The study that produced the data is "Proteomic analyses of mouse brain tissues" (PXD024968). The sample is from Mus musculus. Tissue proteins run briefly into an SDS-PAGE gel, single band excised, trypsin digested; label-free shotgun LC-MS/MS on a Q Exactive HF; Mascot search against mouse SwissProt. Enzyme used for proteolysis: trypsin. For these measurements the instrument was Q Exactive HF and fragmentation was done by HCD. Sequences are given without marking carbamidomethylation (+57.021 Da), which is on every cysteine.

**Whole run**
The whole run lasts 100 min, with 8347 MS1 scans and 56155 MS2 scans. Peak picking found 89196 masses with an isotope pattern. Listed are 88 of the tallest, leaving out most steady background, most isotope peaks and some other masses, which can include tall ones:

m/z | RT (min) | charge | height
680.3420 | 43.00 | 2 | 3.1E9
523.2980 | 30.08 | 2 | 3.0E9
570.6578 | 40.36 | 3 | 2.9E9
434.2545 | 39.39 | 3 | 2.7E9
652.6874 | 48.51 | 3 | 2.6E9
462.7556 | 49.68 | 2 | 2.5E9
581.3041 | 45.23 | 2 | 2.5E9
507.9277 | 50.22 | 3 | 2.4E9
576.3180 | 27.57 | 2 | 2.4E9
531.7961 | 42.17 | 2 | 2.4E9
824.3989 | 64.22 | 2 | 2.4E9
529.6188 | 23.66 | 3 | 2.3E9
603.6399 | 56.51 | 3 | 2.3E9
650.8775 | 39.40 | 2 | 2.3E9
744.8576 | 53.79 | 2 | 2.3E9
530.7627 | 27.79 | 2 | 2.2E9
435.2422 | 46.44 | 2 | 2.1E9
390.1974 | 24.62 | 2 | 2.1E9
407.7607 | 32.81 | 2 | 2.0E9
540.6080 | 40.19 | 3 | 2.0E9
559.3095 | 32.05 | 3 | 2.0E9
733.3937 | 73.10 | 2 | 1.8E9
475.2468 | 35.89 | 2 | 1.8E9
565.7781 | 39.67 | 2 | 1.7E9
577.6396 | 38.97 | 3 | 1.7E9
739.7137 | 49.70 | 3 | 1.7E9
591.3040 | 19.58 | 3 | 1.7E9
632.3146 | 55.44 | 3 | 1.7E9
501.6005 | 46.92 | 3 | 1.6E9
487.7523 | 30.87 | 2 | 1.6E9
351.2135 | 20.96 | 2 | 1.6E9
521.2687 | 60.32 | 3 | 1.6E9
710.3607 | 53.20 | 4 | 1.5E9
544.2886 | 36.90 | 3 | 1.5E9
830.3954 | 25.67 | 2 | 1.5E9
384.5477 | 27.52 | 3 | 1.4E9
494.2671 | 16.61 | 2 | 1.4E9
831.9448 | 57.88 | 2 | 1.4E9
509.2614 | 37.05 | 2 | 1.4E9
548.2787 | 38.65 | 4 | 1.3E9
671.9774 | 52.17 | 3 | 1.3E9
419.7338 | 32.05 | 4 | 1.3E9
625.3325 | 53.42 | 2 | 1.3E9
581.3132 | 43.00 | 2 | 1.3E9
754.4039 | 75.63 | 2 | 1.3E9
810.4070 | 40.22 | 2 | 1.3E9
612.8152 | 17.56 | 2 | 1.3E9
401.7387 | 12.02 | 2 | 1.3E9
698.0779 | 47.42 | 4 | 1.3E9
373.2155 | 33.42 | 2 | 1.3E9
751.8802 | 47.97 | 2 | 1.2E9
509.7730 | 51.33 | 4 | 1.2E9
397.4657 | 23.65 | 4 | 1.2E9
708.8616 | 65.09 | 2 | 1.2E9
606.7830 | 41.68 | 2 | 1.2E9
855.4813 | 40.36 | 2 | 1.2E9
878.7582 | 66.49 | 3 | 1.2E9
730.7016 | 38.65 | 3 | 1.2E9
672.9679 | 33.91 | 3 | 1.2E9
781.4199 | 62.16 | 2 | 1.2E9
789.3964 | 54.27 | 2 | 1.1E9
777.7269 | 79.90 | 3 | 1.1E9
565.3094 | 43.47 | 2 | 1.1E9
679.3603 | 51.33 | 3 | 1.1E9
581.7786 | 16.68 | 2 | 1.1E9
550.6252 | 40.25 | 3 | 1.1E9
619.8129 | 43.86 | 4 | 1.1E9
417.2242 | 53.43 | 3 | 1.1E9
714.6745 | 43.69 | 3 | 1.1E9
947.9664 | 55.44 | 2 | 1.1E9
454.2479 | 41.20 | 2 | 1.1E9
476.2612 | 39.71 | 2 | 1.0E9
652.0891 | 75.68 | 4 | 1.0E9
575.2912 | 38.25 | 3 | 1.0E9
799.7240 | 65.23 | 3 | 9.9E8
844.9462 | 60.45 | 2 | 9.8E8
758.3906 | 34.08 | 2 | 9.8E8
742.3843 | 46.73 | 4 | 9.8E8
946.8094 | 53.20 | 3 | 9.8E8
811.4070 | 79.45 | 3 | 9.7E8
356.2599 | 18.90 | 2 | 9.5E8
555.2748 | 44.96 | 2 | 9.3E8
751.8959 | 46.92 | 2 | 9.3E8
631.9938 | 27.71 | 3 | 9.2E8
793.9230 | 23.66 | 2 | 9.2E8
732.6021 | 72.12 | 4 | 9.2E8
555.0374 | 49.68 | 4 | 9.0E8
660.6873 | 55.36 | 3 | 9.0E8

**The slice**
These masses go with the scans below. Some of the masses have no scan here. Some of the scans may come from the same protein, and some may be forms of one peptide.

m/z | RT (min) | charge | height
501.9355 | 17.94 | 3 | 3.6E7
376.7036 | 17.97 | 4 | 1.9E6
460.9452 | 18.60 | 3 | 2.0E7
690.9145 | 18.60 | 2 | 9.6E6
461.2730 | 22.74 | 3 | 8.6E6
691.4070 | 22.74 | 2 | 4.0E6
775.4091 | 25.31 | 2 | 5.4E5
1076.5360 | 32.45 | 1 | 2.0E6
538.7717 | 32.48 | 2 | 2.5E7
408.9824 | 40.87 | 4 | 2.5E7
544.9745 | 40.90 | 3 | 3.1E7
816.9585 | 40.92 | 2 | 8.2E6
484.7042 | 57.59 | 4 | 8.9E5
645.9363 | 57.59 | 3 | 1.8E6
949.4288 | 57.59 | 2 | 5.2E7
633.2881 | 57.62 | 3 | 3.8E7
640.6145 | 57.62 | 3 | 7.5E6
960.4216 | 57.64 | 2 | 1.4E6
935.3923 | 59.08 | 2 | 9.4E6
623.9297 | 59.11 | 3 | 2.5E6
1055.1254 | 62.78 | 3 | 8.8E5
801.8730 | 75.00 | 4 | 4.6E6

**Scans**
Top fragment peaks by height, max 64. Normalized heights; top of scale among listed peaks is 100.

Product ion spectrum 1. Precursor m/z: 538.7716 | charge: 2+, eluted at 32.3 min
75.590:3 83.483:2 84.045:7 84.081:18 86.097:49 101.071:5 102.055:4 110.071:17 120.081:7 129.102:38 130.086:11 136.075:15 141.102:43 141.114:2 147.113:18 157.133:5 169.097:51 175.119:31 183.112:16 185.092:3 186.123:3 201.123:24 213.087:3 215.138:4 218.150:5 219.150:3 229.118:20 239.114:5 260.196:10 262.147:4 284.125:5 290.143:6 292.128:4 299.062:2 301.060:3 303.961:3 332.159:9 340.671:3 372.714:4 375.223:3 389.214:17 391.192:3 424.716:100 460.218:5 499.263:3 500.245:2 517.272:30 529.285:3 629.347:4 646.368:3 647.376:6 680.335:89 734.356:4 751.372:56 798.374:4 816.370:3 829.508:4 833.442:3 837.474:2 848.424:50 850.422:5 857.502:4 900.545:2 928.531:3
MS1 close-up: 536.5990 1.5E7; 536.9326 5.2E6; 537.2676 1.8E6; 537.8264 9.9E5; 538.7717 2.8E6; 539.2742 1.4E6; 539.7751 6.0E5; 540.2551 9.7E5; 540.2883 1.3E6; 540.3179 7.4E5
Peptide call: LDPAYQVDR
Match confidence: very high, 99%
Source protein: Myosin-binding protein C, fast-type (Mybpc2, Q5XKE0)
Annotation: 175.119 -> y1; 290.143 -> y2; 389.214 -> y3; 517.272 -> y4; 680.335 -> y5; 340.671 -> y5 2+; 751.372 -> y6; 848.424 -> y7; 424.716 -> y7 2+; 229.118 -> b2; 499.263 -> y4-H2O; 500.245 -> y4-NH3; 332.159 -> y5-NH3 2+; 201.123 -> a2; 141.102 -> int PA-CO; 169.097 -> int PA; 185.092 -> int DP-CO; 213.087 -> int DP; 284.125 -> int DPA; 292.128 -> int YQ; 460.218 -> int PAYQ; 84.045 -> Q-NH3 immonium; 86.097 -> L/I immonium; 101.071 -> Q immonium; 136.075 -> Y immonium

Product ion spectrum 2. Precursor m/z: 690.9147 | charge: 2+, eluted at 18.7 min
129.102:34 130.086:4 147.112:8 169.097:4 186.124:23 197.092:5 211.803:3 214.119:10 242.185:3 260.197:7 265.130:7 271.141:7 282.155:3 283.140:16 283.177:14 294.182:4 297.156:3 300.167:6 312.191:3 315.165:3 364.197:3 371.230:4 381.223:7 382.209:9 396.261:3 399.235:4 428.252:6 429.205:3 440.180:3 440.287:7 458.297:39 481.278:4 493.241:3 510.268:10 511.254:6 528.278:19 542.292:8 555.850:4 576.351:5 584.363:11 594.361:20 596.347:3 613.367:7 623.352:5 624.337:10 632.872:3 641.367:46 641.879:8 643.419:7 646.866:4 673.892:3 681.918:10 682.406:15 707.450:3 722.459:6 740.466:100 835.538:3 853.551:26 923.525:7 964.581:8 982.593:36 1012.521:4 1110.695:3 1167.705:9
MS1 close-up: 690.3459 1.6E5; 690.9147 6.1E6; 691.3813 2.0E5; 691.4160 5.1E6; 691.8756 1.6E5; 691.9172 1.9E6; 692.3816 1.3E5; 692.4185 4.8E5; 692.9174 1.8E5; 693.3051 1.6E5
Peptide call: VNGKELPGKPTIK
Match confidence: very high, 99%
Source protein: Myosin-binding protein C, fast-type (Mybpc2, Q5XKE0)
Annotation: 147.112 -> y1; 260.197 -> y2; 458.297 -> y4; 643.419 -> y6; 740.466 -> y7; 853.551 -> y8; 982.593 -> y9; 1110.695 -> y10; 555.850 -> y10 2+; 1167.705 -> y11; 584.363 -> y11 2+; 214.119 -> b2; 271.141 -> b3; 399.235 -> b4; 528.278 -> b5; 641.367 -> b6; 923.525 -> b9; 129.102 -> y1-H2O; 130.086 -> y1-NH3; 242.185 -> y2-H2O; 440.287 -> y4-H2O; 722.459 -> y7-H2O; 835.538 -> y8-H2O; 964.581 -> y9-H2O; 632.872 -> y12-NH3 2+; 197.092 -> b2-NH3; 381.223 -> b4-H2O; 382.209 -> b4-NH3; 510.268 -> b5-H2O; 511.254 -> b5-NH3; 623.352 -> b6-H2O; 624.337 -> b6-NH3; 186.124 -> a2; 613.367 -> a6; 681.918 -> prec-H2O 2+; 682.406 -> prec-NH3 2+; 283.177 -> int PGK; 294.182 -> int PTI-H2O; 297.156 -> int GKE-H2O; 300.167 -> int NGK; 312.191 -> int PTI; 315.165 -> int GKE; 371.230 -> int KEL; 396.261 -> int LPGK; 428.252 -> int GKEL; 481.278 -> int PGKPT; 594.361 -> int PGKPTI

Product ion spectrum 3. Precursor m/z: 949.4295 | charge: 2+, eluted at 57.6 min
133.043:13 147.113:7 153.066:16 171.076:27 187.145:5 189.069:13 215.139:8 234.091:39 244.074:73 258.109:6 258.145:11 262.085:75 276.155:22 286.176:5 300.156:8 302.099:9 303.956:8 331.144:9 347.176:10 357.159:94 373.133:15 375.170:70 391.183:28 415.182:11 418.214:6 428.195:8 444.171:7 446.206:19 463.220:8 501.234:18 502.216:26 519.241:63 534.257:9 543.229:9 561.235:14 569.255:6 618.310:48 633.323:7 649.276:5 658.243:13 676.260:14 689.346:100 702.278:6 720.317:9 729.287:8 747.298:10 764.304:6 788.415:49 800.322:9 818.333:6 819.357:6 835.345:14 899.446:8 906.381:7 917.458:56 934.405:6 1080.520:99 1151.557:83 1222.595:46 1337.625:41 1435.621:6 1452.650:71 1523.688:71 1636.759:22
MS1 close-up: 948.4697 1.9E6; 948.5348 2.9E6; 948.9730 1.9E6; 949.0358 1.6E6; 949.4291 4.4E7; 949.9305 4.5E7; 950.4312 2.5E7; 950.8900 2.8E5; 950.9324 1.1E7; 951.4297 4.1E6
Peptide call: CTLADDAAYEVAVQDEK
Match confidence: very high, 99%
Source protein: Myosin-binding protein C, fast-type (Mybpc2, Q5XKE0)
Annotation: 147.113 -> y1; 276.155 -> y2; 391.183 -> y3; 519.241 -> y4; 618.310 -> y5; 689.346 -> y6; 788.415 -> y7; 917.458 -> y8; 1080.520 -> y9; 1151.557 -> y10; 1222.595 -> y11; 1337.625 -> y12; 1452.650 -> y13; 1523.688 -> y14; 1636.759 -> y15; 262.085 -> b2; 375.170 -> b3; 446.206 -> b4; 561.235 -> b5; 676.260 -> b6; 747.298 -> b7; 818.333 -> b8; 258.145 -> y2-H2O; 501.234 -> y4-H2O; 502.216 -> y4-NH3; 899.446 -> y8-H2O; 1435.621 -> y13-NH3; 244.074 -> b2-H2O; 357.159 -> b3-H2O; 428.195 -> b4-H2O; 543.229 -> b5-H2O; 729.287 -> b7-H2O; 800.322 -> b8-H2O; 133.043 -> a1; 234.091 -> a2; 347.176 -> a3; 418.214 -> a4; 187.145 -> int TL-CO; 215.139 -> int TL; 258.109 -> int DAA; 286.176 -> int TLA; 300.156 -> int LAD; 302.099 -> int ADD; 373.133 -> int QDE; 415.182 -> int LADD; 463.220 -> int AYEV

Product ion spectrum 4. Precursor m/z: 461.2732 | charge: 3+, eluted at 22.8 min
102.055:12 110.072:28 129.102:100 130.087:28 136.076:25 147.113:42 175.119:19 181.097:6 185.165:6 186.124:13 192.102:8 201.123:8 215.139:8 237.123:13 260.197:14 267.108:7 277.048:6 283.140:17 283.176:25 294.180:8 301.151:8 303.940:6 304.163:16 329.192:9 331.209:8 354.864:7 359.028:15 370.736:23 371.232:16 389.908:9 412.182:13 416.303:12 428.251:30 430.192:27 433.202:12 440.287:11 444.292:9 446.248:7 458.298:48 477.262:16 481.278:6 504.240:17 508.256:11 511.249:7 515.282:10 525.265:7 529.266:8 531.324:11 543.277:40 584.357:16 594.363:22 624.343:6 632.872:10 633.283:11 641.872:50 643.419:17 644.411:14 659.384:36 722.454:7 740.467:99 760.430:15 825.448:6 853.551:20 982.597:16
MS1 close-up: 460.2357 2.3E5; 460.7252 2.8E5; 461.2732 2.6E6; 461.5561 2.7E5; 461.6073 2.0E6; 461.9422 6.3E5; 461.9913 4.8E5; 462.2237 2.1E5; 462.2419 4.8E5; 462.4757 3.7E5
Relative to scan 2, the neutral mass is about 0.98 Da heavier. The peaks in common include that scan's y1, y2, y4, y6, y7, y8, y9 and y11 2+. Moved by the same mass: that scan's b5 to 529.266.
Peptide call: VN[+0.9840]GKELPGKPTIK
Match confidence: very high, 99%
Source protein: Myosin-binding protein C, fast-type (Mybpc2, Q5XKE0)
Annotation: 147.113 -> y1; 260.197 -> y2; 458.298 -> y4; 643.419 -> y6; 740.467 -> y7; 370.736 -> y7 2+; 853.551 -> y8; 982.597 -> y9; 584.357 -> y11 2+; 389.908 -> y11 3+; 641.872 -> y12 2+; 428.251 -> y12 3+; 529.266 -> b5; 129.102 -> y1-H2O; 130.087 -> y1-NH3; 440.287 -> y4-H2O; 722.454 -> y7-H2O; 632.872 -> y12-H2O 2+; 192.102 -> b4-NH3 2+; 511.249 -> b5-H2O; 283.176 -> int PGK; 301.151 -> int N[+0.9840]GK; 371.232 -> int KEL; 430.192 -> int N[+0.9840]GKE; 481.278 -> int PGKPT; 594.363 -> int PGKPTI; 102.055 -> E immonium

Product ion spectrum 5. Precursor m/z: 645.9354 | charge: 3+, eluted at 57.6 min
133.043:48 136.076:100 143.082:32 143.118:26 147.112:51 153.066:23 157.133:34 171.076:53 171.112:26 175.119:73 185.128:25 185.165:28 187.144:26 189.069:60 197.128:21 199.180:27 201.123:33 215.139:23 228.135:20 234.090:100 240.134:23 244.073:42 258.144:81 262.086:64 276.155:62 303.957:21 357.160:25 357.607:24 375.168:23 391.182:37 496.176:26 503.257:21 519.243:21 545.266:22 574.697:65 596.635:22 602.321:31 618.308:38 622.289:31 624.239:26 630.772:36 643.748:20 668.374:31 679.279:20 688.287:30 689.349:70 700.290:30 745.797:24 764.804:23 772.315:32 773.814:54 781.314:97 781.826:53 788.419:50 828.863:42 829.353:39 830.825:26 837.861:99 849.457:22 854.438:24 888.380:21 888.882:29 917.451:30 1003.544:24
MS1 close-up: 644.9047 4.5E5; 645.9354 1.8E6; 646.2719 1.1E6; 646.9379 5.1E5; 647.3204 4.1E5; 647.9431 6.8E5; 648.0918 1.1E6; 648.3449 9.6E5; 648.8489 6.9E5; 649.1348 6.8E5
Against scan 3, this peptide measures about 37.94 Da heavier. The peaks in common include scan 3's y1, y2, y3, y4, y5, y6, y7 and y8.
Peptide call: CTLADDAAYEVAVQDEK with a calcium ion in place of two protons (+37.947 Da); the site is not settled
Match confidence: high, 90%
Source protein: Myosin-binding protein C, fast-type (Mybpc2, Q5XKE0)
Annotation: 147.112 -> y1; 276.155 -> y2; 391.182 -> y3; 519.243 -> y4; 618.308 -> y5; 689.349 -> y6; 788.419 -> y7; 917.451 -> y8; 688.287 -> y12 2+; 745.797 -> y13 2+; 781.314 -> y14 2+; 837.861 -> y15 2+; 888.380 -> y16 2+; 262.086 -> b2; 375.168 -> b3; 258.144 -> y2-H2O; 679.279 -> y12-H2O 2+; 772.315 -> y14-H2O 2+; 828.863 -> y15-H2O 2+; 829.353 -> y15-NH3 2+; 244.073 -> b2-H2O; 357.160 -> b3-H2O; 133.043 -> a1; 234.090 -> a2; 143.082 -> int AA; 143.118 -> int VA-CO; 157.133 -> int LA-CO; 171.112 -> int VA; 185.128 -> int LA; 187.144 -> int TL-CO; 197.128 -> int TL-H2O; 215.139 -> int TL; 228.135 -> int VQ; 136.076 -> Y immonium; 888.882 -> y16 2+ iso1

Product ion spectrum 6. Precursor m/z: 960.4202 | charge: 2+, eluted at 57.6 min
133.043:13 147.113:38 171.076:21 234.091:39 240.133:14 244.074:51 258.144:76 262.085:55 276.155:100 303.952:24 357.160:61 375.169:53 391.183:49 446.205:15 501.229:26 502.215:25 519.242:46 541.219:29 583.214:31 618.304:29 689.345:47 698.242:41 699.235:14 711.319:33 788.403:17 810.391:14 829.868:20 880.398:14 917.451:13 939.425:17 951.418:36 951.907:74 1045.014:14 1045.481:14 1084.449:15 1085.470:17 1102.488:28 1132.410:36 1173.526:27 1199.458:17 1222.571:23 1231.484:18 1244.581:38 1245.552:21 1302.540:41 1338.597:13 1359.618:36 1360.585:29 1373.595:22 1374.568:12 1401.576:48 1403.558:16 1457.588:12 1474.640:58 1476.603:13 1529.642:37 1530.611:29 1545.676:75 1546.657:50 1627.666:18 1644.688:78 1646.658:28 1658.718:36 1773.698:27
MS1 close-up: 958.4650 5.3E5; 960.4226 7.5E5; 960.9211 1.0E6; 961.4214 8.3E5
Relative to scan 3, the neutral mass is about 21.98 Da heavier. Recurring here: that scan's b4, y1, y2, y3, y4, y5, y6 and y7. Moved by the same mass: that scan's y8 to 939.425, y9 to 1102.488, y10 to 1173.526, y11 to 1244.581, y12 to 1359.618.
Peptide call: CTLADDAAYEVAVQDEK, carrying a sodium ion in place of a proton (+21.982 Da) at an undetermined site
Match confidence: high, 90%
Source protein: Myosin-binding protein C, fast-type (Mybpc2, Q5XKE0)
Annotation: 147.113 -> y1; 276.155 -> y2; 391.183 -> y3; 519.242 -> y4; 618.304 -> y5; 689.345 -> y6; 788.403 -> y7; 939.425 -> y8; 1102.488 -> y9; 1173.526 -> y10; 1244.581 -> y11; 1359.618 -> y12; 1474.640 -> y13; 1545.676 -> y14; 829.868 -> y15 2+; 880.398 -> y16 2+; 262.085 -> b2; 375.169 -> b3; 446.205 -> b4; 1132.410 -> b10; 1231.484 -> b11; 1302.540 -> b12; 1401.576 -> b13; 1529.642 -> b14; 1644.688 -> b15; 1773.698 -> b16; 258.144 -> y2-H2O; 501.229 -> y4-H2O; 502.215 -> y4-NH3; 1085.470 -> y9-NH3; 1457.588 -> y13-NH3; 244.074 -> b2-H2O; 357.160 -> b3-H2O; 1627.666 -> b15-NH3; 133.043 -> a1; 234.091 -> a2; 1373.595 -> a13; 951.418 -> prec-H2O 2+; 951.907 -> prec-NH3 2+

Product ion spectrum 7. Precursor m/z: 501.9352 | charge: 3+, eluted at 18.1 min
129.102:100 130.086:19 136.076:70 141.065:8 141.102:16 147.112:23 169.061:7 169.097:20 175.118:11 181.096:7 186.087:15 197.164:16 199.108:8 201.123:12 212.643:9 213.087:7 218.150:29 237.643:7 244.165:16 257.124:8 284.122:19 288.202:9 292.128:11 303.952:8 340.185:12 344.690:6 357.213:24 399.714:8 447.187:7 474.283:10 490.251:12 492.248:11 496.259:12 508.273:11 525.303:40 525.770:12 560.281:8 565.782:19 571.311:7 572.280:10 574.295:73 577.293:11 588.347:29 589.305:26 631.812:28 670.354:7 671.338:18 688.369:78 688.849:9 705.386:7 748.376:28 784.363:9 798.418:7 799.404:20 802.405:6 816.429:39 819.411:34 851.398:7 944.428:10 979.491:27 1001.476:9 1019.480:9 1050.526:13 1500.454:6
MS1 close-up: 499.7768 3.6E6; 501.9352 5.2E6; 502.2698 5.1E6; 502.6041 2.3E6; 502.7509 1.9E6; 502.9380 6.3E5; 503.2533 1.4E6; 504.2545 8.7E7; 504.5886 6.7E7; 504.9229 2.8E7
Peptide call: KLDPAYQVDRGNK
Match confidence: very high, 99%
Source protein: Myosin-binding protein C, fast-type (Mybpc2, Q5XKE0)
Annotation: 147.112 -> y1; 474.283 -> y4; 237.643 -> y4 2+; 589.305 -> y5; 979.491 -> y8; 490.251 -> y8 2+; 1050.526 -> y9; 525.770 -> y9 2+; 574.295 -> y10 2+; 631.812 -> y11 2+; 357.213 -> b3; 525.303 -> b5; 688.369 -> b6; 344.690 -> b6 2+; 816.429 -> b7; 129.102 -> y1-H2O; 130.086 -> y1-NH3; 572.280 -> y5-NH3; 565.782 -> y10-NH3 2+; 340.185 -> b3-NH3; 508.273 -> b5-NH3; 670.354 -> b6-H2O; 671.338 -> b6-NH3; 798.418 -> b7-H2O; 799.404 -> b7-NH3; 399.714 -> b7-H2O 2+; 496.259 -> prec-NH3 3+; 141.102 -> int PA-CO; 169.097 -> int PA; 213.087 -> int DP; 284.122 -> int DPA; 292.128 -> int YQ; 447.187 -> int DPAY; 136.076 -> Y immonium
Probable co-eluting peptide: ANACNSVIR (2+, m/z 502.75): 175.118 -> y1; 186.087 -> b2; 257.124 -> b3; 288.202 -> y2; 588.347 -> y5; 748.376 -> y6; 819.411 -> y7

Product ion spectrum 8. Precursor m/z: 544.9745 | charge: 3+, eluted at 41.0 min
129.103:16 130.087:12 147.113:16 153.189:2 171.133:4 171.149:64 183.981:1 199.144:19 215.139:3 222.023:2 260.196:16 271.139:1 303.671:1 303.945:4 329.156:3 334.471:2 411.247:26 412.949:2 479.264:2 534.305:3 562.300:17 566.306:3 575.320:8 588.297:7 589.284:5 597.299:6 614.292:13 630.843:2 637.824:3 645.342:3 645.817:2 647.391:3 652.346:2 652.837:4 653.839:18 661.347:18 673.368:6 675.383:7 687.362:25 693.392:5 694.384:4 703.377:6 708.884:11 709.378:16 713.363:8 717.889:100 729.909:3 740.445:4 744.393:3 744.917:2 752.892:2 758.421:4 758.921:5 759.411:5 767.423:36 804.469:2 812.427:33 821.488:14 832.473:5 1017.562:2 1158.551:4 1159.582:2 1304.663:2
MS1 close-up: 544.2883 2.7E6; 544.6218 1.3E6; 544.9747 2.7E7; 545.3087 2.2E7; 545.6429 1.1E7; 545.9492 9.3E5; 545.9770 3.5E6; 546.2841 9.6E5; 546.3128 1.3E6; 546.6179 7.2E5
Peptide call: VVLGDRGDYRLEIK
Match confidence: very high, 99%
Source protein: Myosin-binding protein C, fast-type (Mybpc2, Q5XKE0)
Annotation: 147.113 -> y1; 260.196 -> y2; 821.488 -> y6; 411.247 -> y6 2+; 575.320 -> y9 2+; 661.347 -> y11 2+; 717.889 -> y12 2+; 767.423 -> y13 2+; 199.144 -> b2; 812.427 -> b8; 687.362 -> b12 2+; 129.103 -> y1-H2O; 130.087 -> y1-NH3; 804.469 -> y6-NH3; 1304.663 -> y11-NH3; 652.346 -> y11-H2O 2+; 652.837 -> y11-NH3 2+; 708.884 -> y12-H2O 2+; 709.378 -> y12-NH3 2+; 758.421 -> y13-H2O 2+; 171.149 -> a2; 329.156 -> int GDR; 562.300 -> int YRLE; 758.921 -> y13-H2O 2+ iso1

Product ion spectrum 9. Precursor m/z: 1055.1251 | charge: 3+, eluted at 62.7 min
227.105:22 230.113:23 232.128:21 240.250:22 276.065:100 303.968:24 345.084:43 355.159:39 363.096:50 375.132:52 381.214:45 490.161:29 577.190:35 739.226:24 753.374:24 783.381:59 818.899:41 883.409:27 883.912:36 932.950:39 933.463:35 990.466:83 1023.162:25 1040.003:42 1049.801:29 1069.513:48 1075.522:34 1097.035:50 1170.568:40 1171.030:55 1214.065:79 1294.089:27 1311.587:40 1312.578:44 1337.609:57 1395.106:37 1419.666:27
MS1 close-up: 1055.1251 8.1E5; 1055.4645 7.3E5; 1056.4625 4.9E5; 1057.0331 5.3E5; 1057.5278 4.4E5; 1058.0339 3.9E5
Peptide call: DVCDSCSFNVDVEAPRQDSSGQSLESFK
Match confidence: very high, 98%
Source protein: Myosin-binding protein C, fast-type (Mybpc2, Q5XKE0)
Annotation: 381.214 -> y3; 1069.513 -> y10; 1312.578 -> y12; 783.381 -> y14 2+; 818.899 -> y15 2+; 883.409 -> y16 2+; 932.950 -> y17 2+; 990.466 -> y18 2+; 1040.003 -> y19 2+; 1097.035 -> y20 2+; 1170.568 -> y21 2+; 1214.065 -> y22 2+; 1294.089 -> y23 2+; 1337.609 -> y24 2+; 1395.106 -> y25 2+; 375.132 -> b3; 490.161 -> b4; 577.190 -> b5; 276.065 -> int CD; 345.084 -> int CDS-H2O; 363.096 -> int CDS; 883.912 -> y16 2+ iso1

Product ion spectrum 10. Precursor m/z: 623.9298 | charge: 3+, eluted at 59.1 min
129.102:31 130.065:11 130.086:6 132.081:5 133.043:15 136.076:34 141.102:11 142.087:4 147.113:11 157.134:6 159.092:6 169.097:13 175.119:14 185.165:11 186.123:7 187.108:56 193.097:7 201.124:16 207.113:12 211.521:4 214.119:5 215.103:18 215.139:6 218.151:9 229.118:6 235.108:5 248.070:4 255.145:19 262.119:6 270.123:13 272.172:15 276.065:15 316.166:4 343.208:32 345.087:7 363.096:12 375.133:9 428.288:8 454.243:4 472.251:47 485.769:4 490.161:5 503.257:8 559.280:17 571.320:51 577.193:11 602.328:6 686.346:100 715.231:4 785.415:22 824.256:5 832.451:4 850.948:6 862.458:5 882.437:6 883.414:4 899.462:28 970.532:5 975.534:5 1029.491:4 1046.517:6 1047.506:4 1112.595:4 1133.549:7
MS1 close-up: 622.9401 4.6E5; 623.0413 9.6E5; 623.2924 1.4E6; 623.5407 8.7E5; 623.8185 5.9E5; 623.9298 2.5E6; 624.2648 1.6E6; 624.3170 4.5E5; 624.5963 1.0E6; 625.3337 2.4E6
Compared with scan 9, this peptide measures about 1293.59 Da lighter. Recurring here: scan 9's b3, b4 and b5.
Peptide call: DVCDSCSFNVDVEAPR
Match confidence: very high, 99%
Source protein: Myosin-binding protein C, fast-type (Mybpc2, Q5XKE0)
Annotation: 175.119 -> y1; 272.172 -> y2; 343.208 -> y3; 472.251 -> y4; 571.320 -> y5; 686.346 -> y6; 785.415 -> y7; 899.462 -> y8; 1046.517 -> y9; 1133.549 -> y10; 215.103 -> b2; 375.133 -> b3; 490.161 -> b4; 577.193 -> b5; 824.256 -> b7; 255.145 -> y2-NH3; 454.243 -> y4-H2O; 882.437 -> y8-NH3; 1029.491 -> y9-NH3; 187.108 -> a2; 141.102 -> int AP-CO; 169.097 -> int AP; 186.123 -> int NV-CO; 201.124 -> int VE-CO; 207.113 -> int SF-CO; 214.119 -> int NV; 229.118 -> int VE; 235.108 -> int SF; 248.070 -> int SC; 262.119 -> int FN; 276.065 -> int CD; 345.087 -> int CDS-H2O; 363.096 -> int CDS; 133.043 -> C(cam) immonium

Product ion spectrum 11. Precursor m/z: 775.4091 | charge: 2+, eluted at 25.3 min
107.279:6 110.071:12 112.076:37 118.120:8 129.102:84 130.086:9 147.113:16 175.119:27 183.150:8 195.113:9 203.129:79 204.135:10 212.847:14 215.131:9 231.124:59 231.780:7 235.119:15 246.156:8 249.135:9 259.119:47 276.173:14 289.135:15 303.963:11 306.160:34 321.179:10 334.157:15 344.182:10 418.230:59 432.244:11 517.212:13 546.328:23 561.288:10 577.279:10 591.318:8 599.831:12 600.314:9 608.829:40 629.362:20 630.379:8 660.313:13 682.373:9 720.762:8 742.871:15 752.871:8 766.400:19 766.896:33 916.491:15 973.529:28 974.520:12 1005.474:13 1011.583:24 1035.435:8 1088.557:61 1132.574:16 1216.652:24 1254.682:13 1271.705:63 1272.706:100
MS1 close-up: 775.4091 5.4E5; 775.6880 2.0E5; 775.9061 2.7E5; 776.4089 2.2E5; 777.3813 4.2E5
Peptide call: WFKN[+0.9840]GQEIKPSSK
Match confidence: very high, 98%
Source protein: Myosin-binding protein C, fast-type (Mybpc2, Q5XKE0)
Annotation: 147.113 -> y1; 321.179 -> y3; 418.230 -> y4; 546.328 -> y5; 973.529 -> y9; 1088.557 -> y10; 1216.652 -> y11; 608.829 -> y11 2+; 682.373 -> y12 2+; 334.157 -> b2; 577.279 -> b4; 1132.574 -> b9; 129.102 -> y1-H2O; 130.086 -> y1-NH3; 599.831 -> y11-H2O 2+; 600.314 -> y11-NH3 2+; 306.160 -> a2; 766.400 -> prec-H2O 2+; 766.896 -> prec-NH3 2+

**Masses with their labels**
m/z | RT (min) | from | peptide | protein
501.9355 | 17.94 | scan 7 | KLDPAYQVDRGNK | Mybpc2
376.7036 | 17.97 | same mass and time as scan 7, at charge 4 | KLDPAYQVDRGNK | Mybpc2
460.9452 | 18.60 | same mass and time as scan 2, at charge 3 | VNGKELPGKPTIK | Mybpc2
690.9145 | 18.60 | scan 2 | VNGKELPGKPTIK | Mybpc2
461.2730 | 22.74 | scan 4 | VN[+0.9840]GKELPGKPTIK | Mybpc2
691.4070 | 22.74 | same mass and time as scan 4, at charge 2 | VN[+0.9840]GKELPGKPTIK | Mybpc2
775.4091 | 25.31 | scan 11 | WFKN[+0.9840]GQEIKPSSK | Mybpc2
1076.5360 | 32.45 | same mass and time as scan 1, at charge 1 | LDPAYQVDR | Mybpc2
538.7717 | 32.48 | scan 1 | LDPAYQVDR | Mybpc2
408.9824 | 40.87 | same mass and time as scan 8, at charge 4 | VVLGDRGDYRLEIK | Mybpc2
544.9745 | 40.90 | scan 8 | VVLGDRGDYRLEIK | Mybpc2
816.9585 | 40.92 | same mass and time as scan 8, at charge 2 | VVLGDRGDYRLEIK | Mybpc2
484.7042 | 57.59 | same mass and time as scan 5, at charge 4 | CTLADDAAYEVAVQDEK and a calcium ion in place of two protons (+37.947 Da), position not fixed by the fragments | Mybpc2
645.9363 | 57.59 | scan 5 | CTLADDAAYEVAVQDEK, carrying a calcium ion in place of two protons (+37.947 Da) at an undetermined site | Mybpc2
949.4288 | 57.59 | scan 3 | CTLADDAAYEVAVQDEK | Mybpc2
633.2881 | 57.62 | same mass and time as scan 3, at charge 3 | CTLADDAAYEVAVQDEK | Mybpc2
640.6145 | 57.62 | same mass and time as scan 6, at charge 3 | CTLADDAAYEVAVQDEK + a sodium ion in place of a proton (+21.982 Da) (site open) | Mybpc2
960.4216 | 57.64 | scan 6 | CTLADDAAYEVAVQDEK and a sodium ion in place of a proton (+21.982 Da), position not fixed by the fragments | Mybpc2
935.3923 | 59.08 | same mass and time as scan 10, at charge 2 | DVCDSCSFNVDVEAPR | Mybpc2
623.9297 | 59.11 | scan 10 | DVCDSCSFNVDVEAPR | Mybpc2
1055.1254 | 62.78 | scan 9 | DVCDSCSFNVDVEAPRQDSSGQSLESFK | Mybpc2
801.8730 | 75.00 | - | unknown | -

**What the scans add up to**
- Scans 1, 2, 3, 4, 5, 6, 7, 8, 9, 10 and 11: 8 peptides of Myosin-binding protein C, fast-type (Mybpc2, Q5XKE0). These scans cover residues 71-83, 122-135, 138-165, 256-268, 284-296 and 313-329 of its 1136 residues.